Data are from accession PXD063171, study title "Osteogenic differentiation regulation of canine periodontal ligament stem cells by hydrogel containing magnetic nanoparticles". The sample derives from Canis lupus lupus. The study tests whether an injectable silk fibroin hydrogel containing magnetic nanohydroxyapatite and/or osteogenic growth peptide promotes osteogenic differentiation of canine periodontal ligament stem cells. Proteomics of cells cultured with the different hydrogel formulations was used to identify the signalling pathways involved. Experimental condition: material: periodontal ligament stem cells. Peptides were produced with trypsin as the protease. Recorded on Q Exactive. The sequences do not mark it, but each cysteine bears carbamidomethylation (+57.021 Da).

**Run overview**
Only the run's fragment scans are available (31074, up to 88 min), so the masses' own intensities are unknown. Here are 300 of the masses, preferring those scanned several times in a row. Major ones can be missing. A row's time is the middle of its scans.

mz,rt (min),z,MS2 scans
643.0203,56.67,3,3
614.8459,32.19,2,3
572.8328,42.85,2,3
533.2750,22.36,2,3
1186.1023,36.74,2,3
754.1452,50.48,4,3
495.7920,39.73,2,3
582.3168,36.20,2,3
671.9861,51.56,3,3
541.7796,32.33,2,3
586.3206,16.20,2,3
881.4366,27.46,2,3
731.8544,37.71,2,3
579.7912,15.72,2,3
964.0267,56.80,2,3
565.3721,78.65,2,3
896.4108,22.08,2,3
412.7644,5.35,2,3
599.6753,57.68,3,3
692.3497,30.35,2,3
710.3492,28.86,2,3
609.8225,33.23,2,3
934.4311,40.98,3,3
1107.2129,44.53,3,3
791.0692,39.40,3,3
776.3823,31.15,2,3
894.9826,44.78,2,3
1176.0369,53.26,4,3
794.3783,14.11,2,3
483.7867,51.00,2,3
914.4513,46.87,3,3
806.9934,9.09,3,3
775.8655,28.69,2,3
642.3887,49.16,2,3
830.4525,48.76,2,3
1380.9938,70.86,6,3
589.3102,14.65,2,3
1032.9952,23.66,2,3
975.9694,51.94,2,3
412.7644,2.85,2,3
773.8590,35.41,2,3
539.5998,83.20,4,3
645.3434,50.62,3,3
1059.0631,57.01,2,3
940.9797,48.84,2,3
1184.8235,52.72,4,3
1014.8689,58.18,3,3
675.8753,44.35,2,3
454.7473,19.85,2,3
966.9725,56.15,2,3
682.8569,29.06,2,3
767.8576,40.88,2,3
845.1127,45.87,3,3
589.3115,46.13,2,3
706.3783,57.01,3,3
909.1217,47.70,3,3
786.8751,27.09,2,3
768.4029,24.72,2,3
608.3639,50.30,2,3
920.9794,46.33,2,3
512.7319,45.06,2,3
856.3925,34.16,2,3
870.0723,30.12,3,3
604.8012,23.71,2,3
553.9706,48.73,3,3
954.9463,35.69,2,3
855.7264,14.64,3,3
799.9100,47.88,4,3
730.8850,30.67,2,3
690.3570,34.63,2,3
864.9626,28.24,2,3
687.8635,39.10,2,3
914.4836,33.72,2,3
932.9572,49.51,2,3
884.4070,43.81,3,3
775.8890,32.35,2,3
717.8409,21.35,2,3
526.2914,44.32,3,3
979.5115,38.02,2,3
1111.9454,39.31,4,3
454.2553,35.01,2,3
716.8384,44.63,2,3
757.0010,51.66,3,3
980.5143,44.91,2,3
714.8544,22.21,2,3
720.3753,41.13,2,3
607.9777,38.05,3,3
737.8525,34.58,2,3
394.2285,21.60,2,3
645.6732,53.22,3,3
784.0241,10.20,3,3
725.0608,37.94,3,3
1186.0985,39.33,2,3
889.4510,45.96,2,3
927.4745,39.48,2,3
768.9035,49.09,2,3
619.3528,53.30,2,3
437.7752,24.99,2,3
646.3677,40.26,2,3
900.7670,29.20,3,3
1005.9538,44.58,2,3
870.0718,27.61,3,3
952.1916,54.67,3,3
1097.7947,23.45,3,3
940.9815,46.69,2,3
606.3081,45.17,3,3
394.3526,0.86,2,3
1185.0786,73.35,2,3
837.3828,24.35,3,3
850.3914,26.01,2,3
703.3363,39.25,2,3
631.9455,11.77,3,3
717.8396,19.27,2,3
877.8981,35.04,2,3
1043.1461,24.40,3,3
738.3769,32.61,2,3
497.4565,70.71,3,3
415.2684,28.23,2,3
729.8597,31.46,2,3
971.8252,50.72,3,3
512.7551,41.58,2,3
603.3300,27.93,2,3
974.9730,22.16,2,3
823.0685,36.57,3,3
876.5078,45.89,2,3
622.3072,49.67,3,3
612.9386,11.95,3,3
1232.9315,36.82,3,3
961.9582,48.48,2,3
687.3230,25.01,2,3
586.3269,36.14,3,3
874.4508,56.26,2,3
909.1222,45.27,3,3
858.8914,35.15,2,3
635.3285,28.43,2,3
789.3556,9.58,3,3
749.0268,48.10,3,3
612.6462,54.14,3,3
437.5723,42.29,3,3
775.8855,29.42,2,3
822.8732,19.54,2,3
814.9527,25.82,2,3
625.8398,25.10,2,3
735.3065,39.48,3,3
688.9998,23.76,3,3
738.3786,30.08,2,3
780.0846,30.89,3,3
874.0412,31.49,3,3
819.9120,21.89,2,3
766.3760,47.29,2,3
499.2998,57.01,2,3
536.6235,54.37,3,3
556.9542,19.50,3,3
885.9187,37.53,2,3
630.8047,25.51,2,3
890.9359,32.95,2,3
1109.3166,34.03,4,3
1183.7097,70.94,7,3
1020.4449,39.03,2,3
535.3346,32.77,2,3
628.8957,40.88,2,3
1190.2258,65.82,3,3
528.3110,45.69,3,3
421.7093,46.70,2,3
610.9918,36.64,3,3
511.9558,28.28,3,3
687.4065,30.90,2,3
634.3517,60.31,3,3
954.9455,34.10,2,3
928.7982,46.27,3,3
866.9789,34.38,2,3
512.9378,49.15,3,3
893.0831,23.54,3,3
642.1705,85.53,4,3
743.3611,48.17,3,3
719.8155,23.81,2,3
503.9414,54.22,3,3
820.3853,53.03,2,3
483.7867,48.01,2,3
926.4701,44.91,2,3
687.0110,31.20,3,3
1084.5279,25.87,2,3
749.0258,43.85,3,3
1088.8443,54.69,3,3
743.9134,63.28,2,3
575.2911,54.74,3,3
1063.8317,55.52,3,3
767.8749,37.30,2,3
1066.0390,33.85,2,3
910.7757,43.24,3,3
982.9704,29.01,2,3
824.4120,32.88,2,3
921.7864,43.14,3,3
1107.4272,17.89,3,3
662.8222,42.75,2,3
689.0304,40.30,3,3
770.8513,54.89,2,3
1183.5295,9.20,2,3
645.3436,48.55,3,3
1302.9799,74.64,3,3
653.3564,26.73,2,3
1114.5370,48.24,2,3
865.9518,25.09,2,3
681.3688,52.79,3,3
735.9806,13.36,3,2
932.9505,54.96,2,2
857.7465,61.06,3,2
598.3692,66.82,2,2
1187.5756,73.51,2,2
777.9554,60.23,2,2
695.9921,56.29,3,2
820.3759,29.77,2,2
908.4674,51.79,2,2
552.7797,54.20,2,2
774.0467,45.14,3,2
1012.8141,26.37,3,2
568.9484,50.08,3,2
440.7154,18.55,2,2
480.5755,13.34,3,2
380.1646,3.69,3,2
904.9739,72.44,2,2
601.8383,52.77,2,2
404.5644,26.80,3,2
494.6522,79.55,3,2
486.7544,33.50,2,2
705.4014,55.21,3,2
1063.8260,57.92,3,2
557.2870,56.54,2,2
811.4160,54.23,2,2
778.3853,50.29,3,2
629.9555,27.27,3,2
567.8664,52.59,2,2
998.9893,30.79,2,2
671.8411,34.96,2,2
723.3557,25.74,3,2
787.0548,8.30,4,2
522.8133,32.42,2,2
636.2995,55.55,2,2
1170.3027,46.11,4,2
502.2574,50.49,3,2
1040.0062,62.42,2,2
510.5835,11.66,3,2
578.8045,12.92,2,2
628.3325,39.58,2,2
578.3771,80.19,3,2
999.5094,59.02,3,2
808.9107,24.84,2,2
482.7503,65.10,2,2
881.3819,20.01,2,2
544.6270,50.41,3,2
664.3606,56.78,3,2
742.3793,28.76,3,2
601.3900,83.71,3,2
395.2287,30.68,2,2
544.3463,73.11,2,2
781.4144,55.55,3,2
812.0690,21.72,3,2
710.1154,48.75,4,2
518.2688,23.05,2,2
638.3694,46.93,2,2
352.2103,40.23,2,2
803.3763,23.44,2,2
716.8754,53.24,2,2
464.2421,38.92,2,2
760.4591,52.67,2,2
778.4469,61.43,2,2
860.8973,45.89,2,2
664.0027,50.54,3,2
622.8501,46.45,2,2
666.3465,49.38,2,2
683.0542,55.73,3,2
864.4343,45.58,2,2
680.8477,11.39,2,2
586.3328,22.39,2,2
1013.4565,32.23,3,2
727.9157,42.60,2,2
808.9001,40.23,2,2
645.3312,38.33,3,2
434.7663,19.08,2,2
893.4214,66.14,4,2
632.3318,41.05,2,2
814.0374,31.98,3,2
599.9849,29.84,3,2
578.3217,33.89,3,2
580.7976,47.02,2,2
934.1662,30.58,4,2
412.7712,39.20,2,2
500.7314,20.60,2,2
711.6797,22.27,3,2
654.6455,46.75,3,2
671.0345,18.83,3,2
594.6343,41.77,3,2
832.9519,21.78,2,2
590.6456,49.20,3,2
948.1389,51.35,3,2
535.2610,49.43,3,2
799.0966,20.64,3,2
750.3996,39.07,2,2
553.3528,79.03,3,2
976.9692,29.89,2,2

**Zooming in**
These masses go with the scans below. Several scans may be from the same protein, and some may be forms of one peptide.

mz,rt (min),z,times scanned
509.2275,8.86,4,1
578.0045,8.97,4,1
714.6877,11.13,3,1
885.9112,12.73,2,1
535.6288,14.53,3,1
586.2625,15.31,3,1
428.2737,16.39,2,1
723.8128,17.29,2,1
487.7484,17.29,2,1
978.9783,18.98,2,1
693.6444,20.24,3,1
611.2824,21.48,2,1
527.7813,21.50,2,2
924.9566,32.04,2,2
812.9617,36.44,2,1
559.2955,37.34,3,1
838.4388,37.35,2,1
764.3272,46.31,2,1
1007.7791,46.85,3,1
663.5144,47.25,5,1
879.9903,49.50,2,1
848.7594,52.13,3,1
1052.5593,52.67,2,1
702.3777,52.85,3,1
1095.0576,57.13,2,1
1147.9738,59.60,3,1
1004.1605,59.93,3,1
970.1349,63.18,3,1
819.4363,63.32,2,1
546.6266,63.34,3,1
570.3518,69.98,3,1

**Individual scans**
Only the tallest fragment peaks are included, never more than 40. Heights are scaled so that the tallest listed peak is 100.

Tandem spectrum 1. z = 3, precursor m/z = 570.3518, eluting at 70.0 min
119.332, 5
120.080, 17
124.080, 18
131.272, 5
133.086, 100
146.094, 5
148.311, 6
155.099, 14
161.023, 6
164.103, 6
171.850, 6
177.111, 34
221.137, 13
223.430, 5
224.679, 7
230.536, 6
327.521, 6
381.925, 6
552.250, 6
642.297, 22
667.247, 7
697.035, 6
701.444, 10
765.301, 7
Matched peaks: -
Plausible peptides: no peptide assigned

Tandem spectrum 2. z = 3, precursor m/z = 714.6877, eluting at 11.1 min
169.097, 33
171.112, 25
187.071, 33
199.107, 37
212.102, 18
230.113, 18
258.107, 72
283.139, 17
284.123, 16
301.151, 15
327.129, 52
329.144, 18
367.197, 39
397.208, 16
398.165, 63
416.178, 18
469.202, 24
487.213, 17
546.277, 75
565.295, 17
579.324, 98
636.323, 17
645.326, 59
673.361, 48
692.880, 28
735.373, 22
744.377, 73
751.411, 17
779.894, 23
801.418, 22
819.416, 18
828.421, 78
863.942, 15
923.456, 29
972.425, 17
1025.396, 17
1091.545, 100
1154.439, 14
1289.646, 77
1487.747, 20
Matched peaks:
y5	579.32
y7 +AT	751.41
y9 +GD	923.46
y11 +PA	1091.55
y11²⁺	546.28
y13 +PT	1289.65
y13²⁺	645.33
y15 +PT	1487.75
y15²⁺	744.38
y16²⁺ +A	779.89
y17²⁺ +P	828.42
y18²⁺ +A	863.94
b2 +AD	187.07
b3 +A	258.11
b4 +A	329.14
b5 +S	416.18
b6 +A	487.21
y13-H2O²⁺	636.32
y15-H2O²⁺	735.37
y17-H2O²⁺	819.42
b5-H2O	398.17
b6-H2O	469.20
a3	230.11
a4	301.15
int. AP	169.10
int. PT-CO	171.11
int. PT	199.11
int. PAPT	367.20
int. PTPT	397.21
int. PAPTPT	565.30
Plausible peptides:
1) ADAASAPAPTPTPAGDATPPTHK, high

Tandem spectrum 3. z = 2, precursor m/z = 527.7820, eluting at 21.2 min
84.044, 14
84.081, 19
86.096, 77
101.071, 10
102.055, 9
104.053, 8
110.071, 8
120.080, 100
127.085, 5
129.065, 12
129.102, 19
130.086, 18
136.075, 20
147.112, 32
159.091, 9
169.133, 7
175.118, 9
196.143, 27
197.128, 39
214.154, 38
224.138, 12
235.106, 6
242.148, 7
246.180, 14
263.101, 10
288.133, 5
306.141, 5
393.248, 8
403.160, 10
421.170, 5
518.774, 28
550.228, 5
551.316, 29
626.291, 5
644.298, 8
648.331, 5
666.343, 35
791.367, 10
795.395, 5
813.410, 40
Matched peaks:
y1 +K	147.11
y2 +V	246.18
y3 +F	393.25
y6 +YEQ	813.41
b2 +QL	242.15
y1-H2O	129.10
y1-NH3	130.09
y6-H2O	795.40
b2-H2O	224.14
b5-H2O	644.30
b6-H2O	791.37
a1	101.07
a2	214.15
prec-H2O²⁺	518.77
int. YEQ-H2O	403.16
int. YEQ	421.17
imm(E-H2O)	84.04
imm(K-NH3)	84.08
imm(L/I)	86.10
imm(E)	102.06
imm(F)	120.08
imm(Y)	136.08
Plausible peptides:
1) QLYEQFVK, high

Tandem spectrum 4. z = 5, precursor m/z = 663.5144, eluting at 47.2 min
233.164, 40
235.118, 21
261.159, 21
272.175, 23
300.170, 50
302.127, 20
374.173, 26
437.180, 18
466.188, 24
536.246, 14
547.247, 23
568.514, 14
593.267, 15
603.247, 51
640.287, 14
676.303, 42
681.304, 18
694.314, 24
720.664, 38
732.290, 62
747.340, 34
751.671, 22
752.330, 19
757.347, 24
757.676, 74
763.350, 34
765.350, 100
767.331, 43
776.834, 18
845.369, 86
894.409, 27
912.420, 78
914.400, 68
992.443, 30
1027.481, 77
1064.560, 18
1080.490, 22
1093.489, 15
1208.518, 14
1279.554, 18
Matched peaks: -
Plausible peptides: none found

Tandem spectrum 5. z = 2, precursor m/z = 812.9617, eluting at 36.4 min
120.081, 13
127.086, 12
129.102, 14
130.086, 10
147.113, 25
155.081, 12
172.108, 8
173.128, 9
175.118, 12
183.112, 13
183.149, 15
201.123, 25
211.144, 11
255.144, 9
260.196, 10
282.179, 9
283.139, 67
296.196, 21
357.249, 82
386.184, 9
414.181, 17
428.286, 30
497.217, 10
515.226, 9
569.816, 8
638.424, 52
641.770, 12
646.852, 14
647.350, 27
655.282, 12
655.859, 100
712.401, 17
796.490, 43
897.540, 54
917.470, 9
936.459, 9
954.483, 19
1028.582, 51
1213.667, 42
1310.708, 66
Matched peaks:
y1 +K	147.11
y2 +L	260.20
y3 +P	357.25
y4 +A	428.29
y6 +PI	638.42
y8 +GT	796.49
y9 +T	897.54
y10 +M	1028.58
y12 +GQ	1213.67
y13 +P	1310.71
y13²⁺	655.86
y14²⁺ +L	712.40
b2 +IS	201.12
y1-H2O	129.10
y1-NH3	130.09
y11-H2O²⁺	569.82
y13-H2O²⁺	646.85
y13-NH3²⁺	647.35
b2-H2O	183.11
b3-H2O	296.20
a2	173.13
int. PG-CO	127.09
int. PG	155.08
int. LP-CO	183.15
int. LP	211.14
int. PIA	282.18
int. PGQ	283.14
int. PGQM	414.18
int. PGQMT	515.23
Plausible peptides:
1) ISLPGQMTGTPIAPLK with an M+1 precursor, high

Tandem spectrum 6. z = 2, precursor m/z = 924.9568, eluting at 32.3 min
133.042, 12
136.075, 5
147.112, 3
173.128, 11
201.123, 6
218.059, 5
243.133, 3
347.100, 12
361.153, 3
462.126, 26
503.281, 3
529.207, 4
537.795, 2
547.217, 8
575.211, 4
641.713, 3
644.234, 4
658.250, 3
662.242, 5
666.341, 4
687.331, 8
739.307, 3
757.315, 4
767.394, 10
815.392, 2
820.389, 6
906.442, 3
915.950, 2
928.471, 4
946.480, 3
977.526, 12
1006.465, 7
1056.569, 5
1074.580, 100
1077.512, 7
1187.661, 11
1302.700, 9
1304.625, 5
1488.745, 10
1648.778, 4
Matched peaks:
y1 +K	147.11
y4 +DQL	503.28
y5 +Y	666.34
y6 +T	767.39
y8 +PL	977.53
y9 +P	1074.58
y9²⁺	537.80
y10 +L	1187.66
y11 +D	1302.70
y13 +GE	1488.75
y14 +C	1648.78
b2 +TV	201.12
b3 +C	361.15
b5 +GE	547.22
b6 +D	662.24
y9-H2O	1056.57
b5-H2O	529.21
b6-H2O	644.23
b7-H2O	757.32
a2	173.13
prec-H2O²⁺	915.95
int. CG	218.06
int. CGE	347.10
int. CGED	462.13
int. PPLTYD	687.33
imm(C(cam))	133.04
imm(Y)	136.08
Plausible peptides:
1) TVCGEDLPPLTYDQLK, high

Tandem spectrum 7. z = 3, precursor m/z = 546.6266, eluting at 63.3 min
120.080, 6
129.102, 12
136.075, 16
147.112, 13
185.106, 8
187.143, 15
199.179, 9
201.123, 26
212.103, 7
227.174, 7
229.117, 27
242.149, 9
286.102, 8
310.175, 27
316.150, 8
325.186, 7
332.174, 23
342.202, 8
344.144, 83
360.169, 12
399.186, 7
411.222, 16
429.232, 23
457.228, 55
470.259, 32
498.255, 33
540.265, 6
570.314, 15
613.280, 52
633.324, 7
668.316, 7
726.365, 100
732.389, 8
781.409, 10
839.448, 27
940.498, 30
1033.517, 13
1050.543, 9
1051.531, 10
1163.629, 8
Matched peaks:
y1 +K	147.11
y2 +Y	310.18
y3 +T	411.22
y4 +S	498.26
y5 +D	613.28
y6 +L	726.37
y7 +L	839.45
y8 +T	940.50
b2 +ID	229.12
b3 +D	344.14
b4 +I	457.23
b5 +L	570.31
y1-H2O	129.10
y9-H2O	1050.54
y9-NH3	1051.53
y10-H2O	1163.63
b7-H2O	781.41
a2	201.12
a3	316.15
a4	429.23
int. IL-CO	199.18
int. IL	227.17
int. LQ	242.15
int. DIL	342.20
int. DILQ	470.26
imm(Y)	136.08
Plausible peptides:
1) IDDILQTLLDSTYK, high

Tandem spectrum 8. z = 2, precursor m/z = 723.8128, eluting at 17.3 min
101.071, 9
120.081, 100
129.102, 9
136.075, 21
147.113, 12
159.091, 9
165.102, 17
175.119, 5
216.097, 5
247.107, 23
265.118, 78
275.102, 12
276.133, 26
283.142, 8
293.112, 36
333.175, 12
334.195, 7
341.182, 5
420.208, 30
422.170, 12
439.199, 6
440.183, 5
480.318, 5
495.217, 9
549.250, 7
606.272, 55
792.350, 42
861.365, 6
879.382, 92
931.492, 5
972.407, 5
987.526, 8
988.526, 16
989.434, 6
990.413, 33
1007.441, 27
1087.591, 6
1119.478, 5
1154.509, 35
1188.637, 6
Matched peaks:
y1 +K	147.11
y3 +GE	333.18
y4 +S	420.21
y5 +E	549.25
y6 +G	606.27
y7 +W	792.35
y8 +S	879.38
y9 +Q	1007.44
y10 +F	1154.51
b2 +EY	293.11
b3 +F	440.18
y1-H2O	129.10
y8-H2O	861.37
y9-H2O	989.43
y9-NH3	990.41
y9-H2O²⁺	495.22
b2-H2O	275.10
b3-H2O	422.17
a2	265.12
int. QS	216.10
int. FQ	276.13
int. YFQ	439.20
imm(Q)	101.07
imm(F)	120.08
imm(Y)	136.08
imm(W)	159.09
Plausible peptides:
1) EYFQSWGESGEK, high

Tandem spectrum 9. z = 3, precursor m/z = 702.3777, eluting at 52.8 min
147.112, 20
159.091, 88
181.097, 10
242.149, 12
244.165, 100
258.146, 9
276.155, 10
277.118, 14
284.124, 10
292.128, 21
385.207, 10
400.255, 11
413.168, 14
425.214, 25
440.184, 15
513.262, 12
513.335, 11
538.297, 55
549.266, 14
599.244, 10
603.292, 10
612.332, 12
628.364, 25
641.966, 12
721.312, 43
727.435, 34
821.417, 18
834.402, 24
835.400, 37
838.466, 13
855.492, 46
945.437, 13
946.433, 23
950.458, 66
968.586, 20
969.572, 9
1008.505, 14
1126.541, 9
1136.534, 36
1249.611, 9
Matched peaks:
y1 +K	147.11
y2 +P	244.17
y4 +GV	400.26
y5 +L	513.34
y6 +D	628.36
y7 +V	727.44
y8 +Q	855.49
y9 +L	968.59
b5	538.30
b8 +PGE	821.42
b9 +E	950.46
b10 +W	1136.53
b11 +L	1249.61
y8-NH3	838.47
int. LQ	242.15
int. PGE	284.12
int. VDLG	385.21
int. PGEE	413.17
int. PQAQ	425.21
int. PGEEW	599.24
imm(W)	159.09
Plausible peptides:
1) IPQAQPGEEWLQVDLGVPK with an M+1 precursor, high

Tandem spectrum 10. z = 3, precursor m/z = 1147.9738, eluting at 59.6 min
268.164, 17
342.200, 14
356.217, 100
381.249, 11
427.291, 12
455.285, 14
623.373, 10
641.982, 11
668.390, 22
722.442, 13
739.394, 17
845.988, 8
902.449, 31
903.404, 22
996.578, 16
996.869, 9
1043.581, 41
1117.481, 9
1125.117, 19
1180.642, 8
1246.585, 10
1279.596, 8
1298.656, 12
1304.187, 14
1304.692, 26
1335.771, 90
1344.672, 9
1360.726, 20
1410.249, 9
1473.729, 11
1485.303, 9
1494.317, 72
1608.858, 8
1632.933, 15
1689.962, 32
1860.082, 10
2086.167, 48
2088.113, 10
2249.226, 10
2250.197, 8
Matched peaks:
y10	996.58
y13 +PEL	1335.77
y13²⁺	668.39
y16 +PTV	1632.93
y17 +G	1689.96
y19 +GL	1860.08
y21 +PE	2086.17
y21²⁺	1043.58
y22 +Y	2249.23
y22²⁺	1125.12
y25²⁺ +TEQ	1304.19
y26²⁺ +L	1360.73
y27²⁺ +V	1410.25
y29²⁺ +PA	1494.32
b3 +LLE	356.22
b4 +V	455.29
b6 +PA	623.37
b7 +V	722.44
y23-NH3²⁺	1180.64
y29-H2O²⁺	1485.30
a4	427.29
int. VPA	268.16
int. LEV	342.20
int. PAVL	381.25
y25²⁺ 13C	1304.69
Plausible peptides:
1) LLEVPAVLTEQYPEGLGPTVPELGAQGLRPVAK, fairly high

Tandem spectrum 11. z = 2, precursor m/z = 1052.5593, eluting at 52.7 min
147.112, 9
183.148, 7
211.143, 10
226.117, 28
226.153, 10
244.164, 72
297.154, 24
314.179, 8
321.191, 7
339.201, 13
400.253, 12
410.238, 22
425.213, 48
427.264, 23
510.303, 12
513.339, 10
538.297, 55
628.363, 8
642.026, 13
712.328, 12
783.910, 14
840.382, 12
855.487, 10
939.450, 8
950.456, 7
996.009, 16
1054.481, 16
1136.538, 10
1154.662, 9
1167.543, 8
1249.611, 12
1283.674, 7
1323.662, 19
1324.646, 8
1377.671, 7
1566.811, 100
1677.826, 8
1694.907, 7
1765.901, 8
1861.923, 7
Matched peaks:
y1 +K	147.11
y2 +P	244.16
y4 +GV	400.25
y5 +L	513.34
y6 +D	628.36
y8 +QV	855.49
y10 +WL	1154.66
y14	1566.81
y14²⁺	783.91
y16 +AQ	1765.90
y18²⁺ +PQ	996.01
b2 +IP	211.14
b3 +Q	339.20
b4 +A	410.24
b5 +Q	538.30
b9	950.46
b10 +W	1136.54
b11 +L	1249.61
b12 +Q	1377.67
y2-H2O	226.15
y15-NH3	1677.83
b3-H2O	321.19
a2	183.15
a5	510.30
int. PQ	226.12
int. PQA	297.15
int. PQAQ	425.21
int. PGEEWL	712.33
Plausible peptides:
1) IPQAQPGEEWLQVDLGVPK, high

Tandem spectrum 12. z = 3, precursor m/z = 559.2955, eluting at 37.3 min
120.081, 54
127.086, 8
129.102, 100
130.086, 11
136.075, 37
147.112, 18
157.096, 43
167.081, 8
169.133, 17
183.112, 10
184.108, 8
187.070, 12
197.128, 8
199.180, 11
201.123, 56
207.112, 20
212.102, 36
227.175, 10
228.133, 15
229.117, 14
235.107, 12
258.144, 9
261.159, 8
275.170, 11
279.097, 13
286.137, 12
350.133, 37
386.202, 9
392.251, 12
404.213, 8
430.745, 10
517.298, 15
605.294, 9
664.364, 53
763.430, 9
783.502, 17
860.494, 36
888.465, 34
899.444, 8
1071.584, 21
Matched peaks:
y1 +K	147.11
y2 +Q	275.17
y3 +E	404.21
y4 +L	517.30
y5 +F	664.36
y6 +V	763.43
y7 +P	860.49
y7²⁺	430.75
y9 +PN	1071.58
b2 +GV	157.10
b3 +A	228.13
b6 +YDV	605.29
y1-NH3	130.09
y2-NH3	258.14
y3-H2O	386.20
a2	129.10
int. VP-CO	169.13
int. PN-CO	184.11
int. VP	197.13
int. AY-CO	207.11
int. PN	212.10
int. AY	235.11
int. FL	261.16
int. YD	279.10
int. AYD	350.13
imm(F)	120.08
imm(Y)	136.08
Plausible peptides:
1) GVAYDVPNPVFLEQK, high

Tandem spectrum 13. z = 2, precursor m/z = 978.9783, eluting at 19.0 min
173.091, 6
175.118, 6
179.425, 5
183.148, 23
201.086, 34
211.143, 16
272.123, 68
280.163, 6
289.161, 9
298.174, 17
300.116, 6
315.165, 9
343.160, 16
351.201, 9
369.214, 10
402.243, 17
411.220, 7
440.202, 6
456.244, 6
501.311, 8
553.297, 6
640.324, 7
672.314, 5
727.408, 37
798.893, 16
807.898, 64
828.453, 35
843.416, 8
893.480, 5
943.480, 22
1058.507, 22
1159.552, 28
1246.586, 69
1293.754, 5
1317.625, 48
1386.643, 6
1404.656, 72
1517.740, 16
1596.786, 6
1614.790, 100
Matched peaks:
y1 +R	175.12
y2 +N	289.16
y3 +L	402.24
y4 +V	501.31
y6 +PE	727.41
y7 +T	828.45
y8 +D	943.48
y9 +D	1058.51
y10 +T	1159.55
y11 +S	1246.59
y12 +A	1317.63
y13 +S	1404.66
y14 +L	1517.74
y15 +P	1614.79
y15²⁺	807.90
y16²⁺ +A	843.42
b2 +AE	201.09
b3 +A	272.12
b4 +A	343.16
b6 +PL	553.30
b7 +S	640.32
y13-H2O	1386.64
y15-H2O	1596.79
y15-H2O²⁺	798.89
a2	173.09
a4	315.17
int. PL-CO	183.15
int. PL	211.14
int. PLS-H2O	280.16
int. PLS	298.17
int. APLS	369.21
int. EVLN	456.24
Plausible peptides:
1) AEAAPLSASTDDTPEVLNR, high

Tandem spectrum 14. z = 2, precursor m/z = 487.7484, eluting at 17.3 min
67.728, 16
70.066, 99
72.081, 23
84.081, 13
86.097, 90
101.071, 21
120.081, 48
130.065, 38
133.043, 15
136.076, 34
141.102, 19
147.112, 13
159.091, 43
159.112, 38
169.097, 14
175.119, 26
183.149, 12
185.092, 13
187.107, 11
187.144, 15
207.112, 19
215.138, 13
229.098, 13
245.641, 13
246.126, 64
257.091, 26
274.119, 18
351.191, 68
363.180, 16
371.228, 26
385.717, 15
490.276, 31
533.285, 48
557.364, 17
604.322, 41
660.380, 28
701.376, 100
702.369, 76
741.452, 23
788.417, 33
Matched peaks:
y1 +R	175.12
y3 +GM	363.18
y5 +GI	533.29
y6 +A	604.32
y7 +P	701.38
y7²⁺	351.19
b2 +WS	274.12
a2	246.13
int. PA-CO	141.10
int. PA	169.10
int. SP	185.09
imm(P)	70.07
imm(L/I)	86.10
imm(W)	159.09
Plausible peptides:
1) WSPAGIGMR, high

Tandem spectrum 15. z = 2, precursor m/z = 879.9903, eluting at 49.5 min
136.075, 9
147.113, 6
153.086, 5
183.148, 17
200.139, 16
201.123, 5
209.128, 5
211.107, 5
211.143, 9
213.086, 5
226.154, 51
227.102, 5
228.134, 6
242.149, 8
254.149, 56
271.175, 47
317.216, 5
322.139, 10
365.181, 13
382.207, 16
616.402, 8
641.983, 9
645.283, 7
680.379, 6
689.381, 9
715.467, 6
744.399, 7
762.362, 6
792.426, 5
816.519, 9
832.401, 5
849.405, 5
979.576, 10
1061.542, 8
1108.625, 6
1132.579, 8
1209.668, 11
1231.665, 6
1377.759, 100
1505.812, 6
Matched peaks: -
Plausible peptides: no peptide assigned

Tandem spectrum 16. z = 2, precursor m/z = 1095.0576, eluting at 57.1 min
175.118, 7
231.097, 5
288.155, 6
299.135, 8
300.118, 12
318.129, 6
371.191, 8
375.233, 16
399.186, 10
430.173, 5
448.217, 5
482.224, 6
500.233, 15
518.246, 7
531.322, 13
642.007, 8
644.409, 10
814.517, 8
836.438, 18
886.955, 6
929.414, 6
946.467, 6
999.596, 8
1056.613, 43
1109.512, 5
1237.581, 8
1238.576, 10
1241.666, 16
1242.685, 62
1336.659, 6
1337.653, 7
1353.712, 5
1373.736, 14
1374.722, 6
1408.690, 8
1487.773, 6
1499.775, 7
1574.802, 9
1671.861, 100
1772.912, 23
Matched peaks:
y1 +R	175.12
y3 +SI	375.23
y5 +GV	531.32
y6 +L	644.41
y8 +GL	814.52
y10 +GQ	999.60
y11 +G	1056.61
y12 +W	1242.69
y13 +M	1373.74
y14 +N	1487.77
y15 +S	1574.80
y16 +P	1671.86
y16²⁺	836.44
y17 +T	1772.91
y17²⁺	886.96
b2 +ET	231.10
b3 +S	318.13
b5 +VT	518.25
b3-H2O	300.12
b4-H2O	399.19
b5-H2O	500.23
b9-H2O	929.41
int. TSV	288.16
int. PSN	299.14
int. PSNM	430.17
Plausible peptides:
1) ETSVTPSNMWGGQGLLGVSIR, high

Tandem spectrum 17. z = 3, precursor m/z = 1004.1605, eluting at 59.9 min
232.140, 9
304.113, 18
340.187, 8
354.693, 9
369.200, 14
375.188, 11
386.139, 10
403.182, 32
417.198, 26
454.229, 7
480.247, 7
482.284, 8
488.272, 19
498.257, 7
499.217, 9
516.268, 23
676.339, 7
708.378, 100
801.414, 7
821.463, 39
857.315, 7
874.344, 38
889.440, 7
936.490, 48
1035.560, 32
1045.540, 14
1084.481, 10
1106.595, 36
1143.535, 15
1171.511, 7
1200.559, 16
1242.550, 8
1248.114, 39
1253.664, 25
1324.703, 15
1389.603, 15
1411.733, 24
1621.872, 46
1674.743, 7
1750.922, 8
Matched peaks:
y2 +GR	232.14
y3 +H	369.20
y4 +I	482.28
y6 +PE	708.38
y6²⁺	354.69
y7 +I	821.46
y8 +D	936.49
y9 +V	1035.56
y10 +A	1106.60
y11 +F	1253.66
y12 +A	1324.70
y13 +S	1411.73
y15 +PI	1621.87
y16 +E	1750.92
y22²⁺	1248.11
b4	417.20
b5 +V	516.27
b12	1389.60
b5-H2O	498.26
b11-H2O	1242.55
a5	488.27
int. STD	304.11
int. PLE	340.19
int. STDV	403.18
int. PLEN	454.23
Plausible peptides:
1) ISTDVPLENCMEPISAFAVDIPEIHGR, high

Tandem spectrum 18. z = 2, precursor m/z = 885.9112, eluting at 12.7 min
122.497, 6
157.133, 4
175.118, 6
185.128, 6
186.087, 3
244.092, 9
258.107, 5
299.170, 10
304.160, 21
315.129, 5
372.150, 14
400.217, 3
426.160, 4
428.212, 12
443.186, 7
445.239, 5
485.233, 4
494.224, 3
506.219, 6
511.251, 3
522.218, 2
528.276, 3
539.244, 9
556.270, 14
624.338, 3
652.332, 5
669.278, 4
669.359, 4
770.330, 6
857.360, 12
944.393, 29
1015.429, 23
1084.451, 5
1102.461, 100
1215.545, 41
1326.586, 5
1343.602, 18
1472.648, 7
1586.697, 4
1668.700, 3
Matched peaks:
y1 +R	175.12
y2 +E	304.16
y4 +SD	506.22
y5 +Y	669.28
y6 +T	770.33
y7 +S	857.36
y8 +S	944.39
y9 +A	1015.43
y10 +S	1102.46
y11 +I	1215.55
y12 +Q	1343.60
y13 +E	1472.65
y14 +N	1586.70
b2 +IA	185.13
b3 +N	299.17
b4 +E	428.21
b5 +Q	556.27
b6 +I	669.36
y10-H2O	1084.45
y12-NH3	1326.59
b5-NH3	539.24
b6-NH3	652.33
a2	157.13
a4	400.22
a5	528.28
int. AN	186.09
int. NE	244.09
int. EQ	258.11
int. ANE	315.13
int. NEQ	372.15
int. ANEQ	443.19
int. NEQI	485.23
Plausible peptides:
1) IANEQISASSTYSDER, high

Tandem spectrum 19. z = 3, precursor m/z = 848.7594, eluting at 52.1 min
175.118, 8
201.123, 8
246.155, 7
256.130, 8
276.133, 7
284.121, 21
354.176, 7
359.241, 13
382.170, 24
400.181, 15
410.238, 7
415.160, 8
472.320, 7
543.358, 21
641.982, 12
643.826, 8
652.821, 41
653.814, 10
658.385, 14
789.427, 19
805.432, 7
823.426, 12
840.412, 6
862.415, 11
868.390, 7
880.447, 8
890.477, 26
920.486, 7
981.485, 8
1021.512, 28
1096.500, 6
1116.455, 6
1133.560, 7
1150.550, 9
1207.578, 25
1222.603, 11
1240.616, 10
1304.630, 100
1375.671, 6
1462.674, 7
Matched peaks:
y1 +R	175.12
y2 +A	246.16
y3 +L	359.24
y4 +I	472.32
y5 +A	543.36
y6 +D	658.39
y7 +M	789.43
y8 +T	890.48
y9 +M	1021.51
y10 +E	1150.55
y11 +G	1207.58
y12 +P	1304.63
y12²⁺	652.82
y13 +A	1375.67
b5	400.18
b11	880.45
b12 +T	981.49
b15 +TSA	1240.62
b5-H2O	382.17
b15-H2O	1222.60
int. PSA	256.13
int. PGE	284.12
int. PLAGA	410.24
int. PGEM	415.16
Plausible peptides:
1) SGPSAPLAGAATTSAPGEMTMDAILAR, fairly high

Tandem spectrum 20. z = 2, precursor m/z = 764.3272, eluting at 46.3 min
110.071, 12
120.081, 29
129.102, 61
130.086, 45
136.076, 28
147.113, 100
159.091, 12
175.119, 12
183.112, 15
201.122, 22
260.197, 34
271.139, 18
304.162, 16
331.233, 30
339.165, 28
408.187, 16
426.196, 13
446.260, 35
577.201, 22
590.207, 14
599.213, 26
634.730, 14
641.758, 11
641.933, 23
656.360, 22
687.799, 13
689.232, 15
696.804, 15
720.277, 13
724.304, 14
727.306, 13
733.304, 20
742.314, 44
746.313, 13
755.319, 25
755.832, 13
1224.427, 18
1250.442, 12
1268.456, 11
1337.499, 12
Matched peaks: -
Plausible peptides: unknown

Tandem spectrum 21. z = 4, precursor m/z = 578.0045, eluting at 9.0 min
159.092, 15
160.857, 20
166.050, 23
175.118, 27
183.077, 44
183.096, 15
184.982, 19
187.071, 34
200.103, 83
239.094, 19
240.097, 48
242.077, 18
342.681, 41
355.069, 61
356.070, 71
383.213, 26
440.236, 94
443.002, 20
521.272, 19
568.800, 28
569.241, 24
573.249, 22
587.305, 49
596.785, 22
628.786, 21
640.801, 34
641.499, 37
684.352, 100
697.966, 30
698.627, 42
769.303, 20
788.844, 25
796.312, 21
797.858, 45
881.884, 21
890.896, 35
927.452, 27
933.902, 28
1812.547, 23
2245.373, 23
Matched peaks:
y1 +R	175.12
y3 +HA	383.21
y4 +G	440.24
y5 +F	587.31
y6 +P	684.35
y6²⁺	342.68
y8 +EN	927.45
y10²⁺ +HQ	596.79
y17²⁺	933.90
b2 +AQ	200.10
y14-NH3²⁺	788.84
y16-NH3²⁺	881.88
b2-NH3	183.08
b6-H2O	569.24
int. GE	187.07
Plausible peptides:
1) AQQDSGENEASHQENPFGHAR, fairly high

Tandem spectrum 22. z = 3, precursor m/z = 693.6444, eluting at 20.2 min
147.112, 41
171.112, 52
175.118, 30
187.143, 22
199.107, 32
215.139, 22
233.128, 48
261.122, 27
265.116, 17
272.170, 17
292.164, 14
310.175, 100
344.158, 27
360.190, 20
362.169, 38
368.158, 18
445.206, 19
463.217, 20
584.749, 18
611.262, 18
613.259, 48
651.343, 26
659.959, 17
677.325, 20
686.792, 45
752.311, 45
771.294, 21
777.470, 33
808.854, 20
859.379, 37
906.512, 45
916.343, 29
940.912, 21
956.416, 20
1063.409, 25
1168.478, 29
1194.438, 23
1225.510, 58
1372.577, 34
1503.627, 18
Matched peaks: -
Plausible peptides: none found

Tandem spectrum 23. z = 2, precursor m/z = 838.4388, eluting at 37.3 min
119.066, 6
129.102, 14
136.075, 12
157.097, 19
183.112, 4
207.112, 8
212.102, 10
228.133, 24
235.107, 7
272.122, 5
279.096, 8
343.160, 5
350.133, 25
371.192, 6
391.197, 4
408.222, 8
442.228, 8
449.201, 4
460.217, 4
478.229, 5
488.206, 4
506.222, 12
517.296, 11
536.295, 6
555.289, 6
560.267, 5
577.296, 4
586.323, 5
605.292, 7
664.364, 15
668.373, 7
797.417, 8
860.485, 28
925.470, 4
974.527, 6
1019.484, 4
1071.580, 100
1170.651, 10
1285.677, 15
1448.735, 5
The same neutral mass as scan 12, at another charge and at about the same time. The peaks in common include scan 12's b2, b3, b6, y4, y5, y7 and y9.
Matched peaks:
y4	517.30
y5 +F	664.36
y7 +PV	860.49
y8 +N	974.53
y9 +P	1071.58
y9²⁺	536.30
y10 +V	1170.65
y11 +D	1285.68
y12 +Y	1448.74
b2 +GV	157.10
b3 +A	228.13
b4 +Y	391.20
b5 +D	506.22
b6 +V	605.29
a2	129.10
a5	478.23
a6	577.30
int. AY-CO	207.11
int. PN	212.10
int. AY	235.11
int. YD	279.10
int. AYD	350.13
int. LEQ	371.19
int. VPNP	408.22
int. VAYD	449.20
int. PNPVF	555.29
int. PVFLE	586.32
int. PNPVFL	668.37
imm(Y)	136.08
Plausible peptides:
1) GVAYDVPNPVFLEQK, high

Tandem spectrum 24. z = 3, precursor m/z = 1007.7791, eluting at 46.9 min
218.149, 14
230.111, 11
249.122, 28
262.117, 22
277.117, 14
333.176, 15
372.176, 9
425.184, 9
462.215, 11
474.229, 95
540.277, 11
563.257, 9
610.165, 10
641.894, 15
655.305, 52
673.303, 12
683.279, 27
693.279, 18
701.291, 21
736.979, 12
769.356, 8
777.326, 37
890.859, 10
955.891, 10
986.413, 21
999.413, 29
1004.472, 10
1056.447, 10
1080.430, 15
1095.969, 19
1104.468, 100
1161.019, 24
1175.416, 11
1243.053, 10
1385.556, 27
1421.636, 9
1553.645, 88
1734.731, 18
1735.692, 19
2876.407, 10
Matched peaks:
y4	474.23
y9	1175.42
y11 +PI	1385.56
y11²⁺	693.28
y13 +PA	1553.65
y13²⁺	777.33
y16²⁺ +NQD	955.89
y17²⁺ +S	999.41
y19²⁺ +PL	1104.47
y20²⁺ +L	1161.02
b2 +EF	277.12
b5 +FNY	701.29
y19-NH3²⁺	1095.97
b5-H2O	683.28
a2	249.12
int. FN	262.12
int. FNY	425.18
int. PLSNQ	540.28
int. PLSNQD	655.31
Plausible peptides:
1) EFFNYLPLSNQDPAPICECHDPSDR, fairly high

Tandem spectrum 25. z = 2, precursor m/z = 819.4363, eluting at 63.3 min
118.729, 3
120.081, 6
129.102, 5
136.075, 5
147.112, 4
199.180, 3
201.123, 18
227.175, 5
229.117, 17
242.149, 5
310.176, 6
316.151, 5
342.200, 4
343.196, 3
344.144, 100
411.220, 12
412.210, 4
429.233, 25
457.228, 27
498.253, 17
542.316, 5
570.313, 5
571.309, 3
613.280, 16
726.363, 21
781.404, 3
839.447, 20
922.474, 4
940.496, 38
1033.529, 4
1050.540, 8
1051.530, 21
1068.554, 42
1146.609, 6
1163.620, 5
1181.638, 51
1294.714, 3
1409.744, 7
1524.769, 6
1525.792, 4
The same neutral mass as scan 7, at another charge and at about the same time. The peaks in common include scan 7's y1, y2, y3, y4, y5, y6, y7 and y8.
Matched peaks:
y1 +K	147.11
y2 +Y	310.18
y3 +T	411.22
y4 +S	498.25
y5 +D	613.28
y6 +L	726.36
y7 +L	839.45
y8 +T	940.50
y9 +Q	1068.55
y10 +L	1181.64
y11 +I	1294.71
y12 +D	1409.74
y13 +D	1524.77
b2 +ID	229.12
b3 +D	344.14
b4 +I	457.23
b5 +L	570.31
y1-H2O	129.10
y9-H2O	1050.54
y9-NH3	1051.53
y10-H2O	1163.62
b7-H2O	781.40
a2	201.12
a3	316.15
a4	429.23
a5	542.32
int. IL-CO	199.18
int. IL	227.18
int. LQ	242.15
int. DIL	342.20
int. LQT	343.20
imm(Y)	136.08
Plausible peptides:
1) IDDILQTLLDSTYK, high

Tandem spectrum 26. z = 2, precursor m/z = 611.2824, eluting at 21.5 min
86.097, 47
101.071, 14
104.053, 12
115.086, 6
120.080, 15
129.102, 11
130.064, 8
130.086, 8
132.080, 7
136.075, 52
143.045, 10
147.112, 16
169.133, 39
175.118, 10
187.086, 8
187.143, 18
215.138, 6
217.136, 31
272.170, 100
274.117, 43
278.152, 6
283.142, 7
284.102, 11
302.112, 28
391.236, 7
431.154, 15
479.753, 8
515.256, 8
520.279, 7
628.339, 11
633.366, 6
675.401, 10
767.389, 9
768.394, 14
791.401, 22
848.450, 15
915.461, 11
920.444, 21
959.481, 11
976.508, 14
Matched peaks:
y1 +R	175.12
y2 +P	272.17
y4 +QD	515.26
y5 +I	628.34
y6 +Y	791.40
y7 +E	920.44
b2 +DW	302.11
b3 +E	431.15
b2-H2O	284.10
a2	274.12
imm(L/I)	86.10
imm(Q)	101.07
imm(Y)	136.08
Plausible peptides:
1) DWEYIQDPR, high

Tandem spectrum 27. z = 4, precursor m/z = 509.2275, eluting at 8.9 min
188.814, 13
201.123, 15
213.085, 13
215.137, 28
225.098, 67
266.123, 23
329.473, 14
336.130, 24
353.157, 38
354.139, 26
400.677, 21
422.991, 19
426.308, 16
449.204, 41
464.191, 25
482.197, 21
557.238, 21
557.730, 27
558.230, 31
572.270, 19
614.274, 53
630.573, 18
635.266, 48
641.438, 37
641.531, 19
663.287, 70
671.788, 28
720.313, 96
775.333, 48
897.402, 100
Matched peaks:
y6	663.29
y7²⁺ +H	400.68
y8 +P	897.40
y8²⁺	449.20
y10²⁺ +GC	557.73
y11²⁺ +L	614.27
y12²⁺ +D	671.79
y13²⁺ +P	720.31
y14-H2O²⁺	775.33
a2	215.14
int. PD	213.09
int. SH	225.10
int. ESH-H2O	336.13
int. SHQ	353.16
int. ESH	354.14
y10²⁺ 13C	558.23
Plausible peptides:
1) LESHQPDLGCPHSCSPGR, fairly high

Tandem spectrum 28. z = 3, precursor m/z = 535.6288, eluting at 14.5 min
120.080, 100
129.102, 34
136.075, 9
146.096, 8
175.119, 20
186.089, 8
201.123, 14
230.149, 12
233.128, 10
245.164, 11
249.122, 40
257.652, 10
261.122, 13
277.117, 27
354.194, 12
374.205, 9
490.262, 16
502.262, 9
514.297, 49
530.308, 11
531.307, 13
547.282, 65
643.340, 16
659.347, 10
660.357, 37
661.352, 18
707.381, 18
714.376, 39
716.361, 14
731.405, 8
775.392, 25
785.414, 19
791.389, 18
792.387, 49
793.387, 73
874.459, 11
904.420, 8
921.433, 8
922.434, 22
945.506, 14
Matched peaks:
y1 +R	175.12
y4 +PLE	514.30
y4²⁺	257.65
y5 +E	643.34
y6 +A	714.38
y7 +A	785.41
b6	707.38
b6²⁺	354.19
b9-NH3	945.51
Plausible peptides:
1) IQHTVQLAAEPLER, fairly high
Further peaks fit a co-eluting peptide: TKPYIQVDIGGGQTK, charge 3, m/z 535.63; its peaks: b2 230.15, b4 490.26, y6 547.28, b6 731.41, y8 775.39, y9 874.46

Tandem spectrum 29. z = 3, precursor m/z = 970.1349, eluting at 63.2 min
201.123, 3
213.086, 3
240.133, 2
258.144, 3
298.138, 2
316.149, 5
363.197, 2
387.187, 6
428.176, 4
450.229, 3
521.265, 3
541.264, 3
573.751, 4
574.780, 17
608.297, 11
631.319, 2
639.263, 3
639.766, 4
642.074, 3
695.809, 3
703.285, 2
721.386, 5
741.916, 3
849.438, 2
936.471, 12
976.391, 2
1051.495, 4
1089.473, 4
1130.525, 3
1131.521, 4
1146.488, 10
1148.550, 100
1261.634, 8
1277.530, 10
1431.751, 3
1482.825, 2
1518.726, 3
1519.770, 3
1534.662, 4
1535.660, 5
Matched peaks:
y3 +STR	363.20
y4 +S	450.23
y5 +A	521.27
y6 +S	608.30
y7 +I	721.39
y8 +Q	849.44
y9 +S	936.47
y10 +D	1051.50
y11 +P	1148.55
y11²⁺	574.78
y12 +I	1261.63
y12²⁺	631.32
y14 +GL	1431.75
b2 +VT	201.12
b3 +D	316.15
b4 +A	387.19
b9	976.39
b10 +L	1089.47
b11 +G	1146.49
b12 +M	1277.53
b15 +LSG	1534.66
y11-NH3	1131.52
b3-H2O	298.14
int. PD	213.09
int. LSG-H2O	240.13
int. LSG	258.14
int. PDSQ	428.18
int. PDSQI	541.26
int. PCSNML	703.29
b15 13C	1535.66
Plausible peptides:
1) VTDAPCSNMLGMLSGLIPDSQISASSTR, high

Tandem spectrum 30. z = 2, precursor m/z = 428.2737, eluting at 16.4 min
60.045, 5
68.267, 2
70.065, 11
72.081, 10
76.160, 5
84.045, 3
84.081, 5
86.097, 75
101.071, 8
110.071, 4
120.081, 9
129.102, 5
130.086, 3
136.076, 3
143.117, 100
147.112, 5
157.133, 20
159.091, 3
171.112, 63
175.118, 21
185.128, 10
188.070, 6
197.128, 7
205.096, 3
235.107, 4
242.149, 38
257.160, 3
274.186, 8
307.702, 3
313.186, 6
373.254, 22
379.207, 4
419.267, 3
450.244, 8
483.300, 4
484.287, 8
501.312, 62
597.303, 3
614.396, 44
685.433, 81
Matched peaks:
y1 +R	175.12
y2 +V	274.19
y3 +V	373.25
y4 +Q	501.31
y5 +L	614.40
y5²⁺	307.70
y6 +A	685.43
b2 +GL	171.11
b3 +A	242.15
y2-NH3	257.16
y4-H2O	483.30
y4-NH3	484.29
a2	143.12
prec-H2O²⁺	419.27
int. LA-CO	157.13
int. LA	185.13
int. ALQ	313.19
imm(V)	72.08
imm(Q-NH3)	84.05
imm(L/I)	86.10
imm(Q)	101.07
Plausible peptides:
1) GLALQVVR, high

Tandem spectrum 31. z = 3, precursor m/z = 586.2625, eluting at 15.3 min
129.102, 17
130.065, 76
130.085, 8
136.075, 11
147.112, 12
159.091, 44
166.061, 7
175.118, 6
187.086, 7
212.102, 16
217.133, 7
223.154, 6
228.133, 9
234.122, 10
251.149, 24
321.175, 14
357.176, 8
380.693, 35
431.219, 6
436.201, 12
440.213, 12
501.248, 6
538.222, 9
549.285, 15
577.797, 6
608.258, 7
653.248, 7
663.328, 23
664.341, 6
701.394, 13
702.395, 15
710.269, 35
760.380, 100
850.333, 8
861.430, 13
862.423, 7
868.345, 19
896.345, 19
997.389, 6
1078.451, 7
Matched peaks:
y1 +K	147.11
y3 +SS	321.18
y4 +D	436.20
y5 +L	549.29
y6 +N	663.33
y7 +P	760.38
y7²⁺	380.69
y8 +T	861.43
y8²⁺	431.22
b2 +LH	251.15
b4²⁺ +GD	212.10
b5 +D	538.22
b6 +N[Deamidated]	653.25
b7 +G	710.27
b8 +W	896.35
b9 +T	997.39
y1-H2O	129.10
y1-NH3	130.09
a2	223.15
int. NL	228.13
int. PNLD	440.21
imm(W)	159.09
Plausible peptides:
1) LHGDDN[Deamidated]GWTPNLDSSK, high

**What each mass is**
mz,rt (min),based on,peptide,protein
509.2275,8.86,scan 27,LESHQPDLGCPHSCSPGR,ANKLE2
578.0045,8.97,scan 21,AQQDSGENEASHQENPFGHAR,ANKLE2
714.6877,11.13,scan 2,ADAASAPAPTPTPAGDATPPTHK,GORASP2
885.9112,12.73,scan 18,IANEQISASSTYSDER,NRP2
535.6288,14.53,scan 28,IQHTVQLAAEPLER,CARS1
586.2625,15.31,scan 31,LHGDDN[Deamidated]GWTPNLDSSK,NRP2
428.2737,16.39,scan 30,GLALQVVR,NRP2
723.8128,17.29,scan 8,EYFQSWGESGEK,Lanosterol 14-alpha demethylase (A0A8C0Z2B7)
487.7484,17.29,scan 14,WSPAGIGMR,NRP2
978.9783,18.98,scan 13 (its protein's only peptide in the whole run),AEAAPLSASTDDTPEVLNR,CDS2 (rests on one peptide)
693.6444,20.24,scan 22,unlabelled,-
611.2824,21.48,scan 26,DWEYIQDPR,NRP2
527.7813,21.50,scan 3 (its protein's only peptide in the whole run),QLYEQFVK,SYCP3 (rests on one peptide)
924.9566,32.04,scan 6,TVCGEDLPPLTYDQLK,Lanosterol 14-alpha demethylase (A0A8C0Z2B7)
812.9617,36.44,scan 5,ISLPGQMTGTPIAPLK with an M+1 precursor,GORASP2
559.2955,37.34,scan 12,GVAYDVPNPVFLEQK,Lanosterol 14-alpha demethylase (A0A8C0Z2B7)
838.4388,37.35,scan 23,GVAYDVPNPVFLEQK,Lanosterol 14-alpha demethylase (A0A8C0Z2B7)
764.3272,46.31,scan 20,unlabelled,-
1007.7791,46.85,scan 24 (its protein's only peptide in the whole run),EFFNYLPLSNQDPAPICECHDPSDR,PCCB (rests on one peptide)
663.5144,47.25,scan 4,unlabelled,-
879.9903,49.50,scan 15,unlabelled,-
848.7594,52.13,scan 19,SGPSAPLAGAATTSAPGEMTMDAILAR,ANKLE2
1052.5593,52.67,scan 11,IPQAQPGEEWLQVDLGVPK,NRP2
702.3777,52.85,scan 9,IPQAQPGEEWLQVDLGVPK with an M+1 precursor,NRP2
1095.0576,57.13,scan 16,ETSVTPSNMWGGQGLLGVSIR,GORASP2
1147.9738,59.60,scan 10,LLEVPAVLTEQYPEGLGPTVPELGAQGLRPVAK,ISOC2
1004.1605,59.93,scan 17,ISTDVPLENCMEPISAFAVDIPEIHGR,NRP2
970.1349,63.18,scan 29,VTDAPCSNMLGMLSGLIPDSQISASSTR,NRP2
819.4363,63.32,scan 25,IDDILQTLLDSTYK,Lanosterol 14-alpha demethylase (A0A8C0Z2B7)
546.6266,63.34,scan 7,IDDILQTLLDSTYK,Lanosterol 14-alpha demethylase (A0A8C0Z2B7)
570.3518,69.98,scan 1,unlabelled,-

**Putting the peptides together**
- Scans 2, 5 and 16: 3 peptides of Golgi reassembly stacking protein 2 (GORASP2, A0A8C0N2V7). These scans cover residues 81-101, 213-228 and 405-427 of its 459 residues.
- Scans 6, 7, 8, 12, 23 and 25: 4 peptides of Lanosterol 14-alpha demethylase (A0A8C0Z2B7). These scans cover residues 149-163, 188-199, 285-298 and 350-365 of its 510 residues.
- Scans 9, 11, 14, 17, 18, 26, 29, 30 and 31: 8 peptides of Neuropilin (NRP2, A0A8I3S4B3). These scans cover residues 281-296, 304-319, 422-449, 471-489, 527-535, 571-579, 720-727 and 784-810 of its 919 residues.
- Scans 19, 21 and 27: 3 peptides of Ankyrin repeat and LEM domain-containing protein 2 (ANKLE2, A0A8C0SXR9). These scans cover residues 45-71, 617-637 and 903-920 of its 959 residues.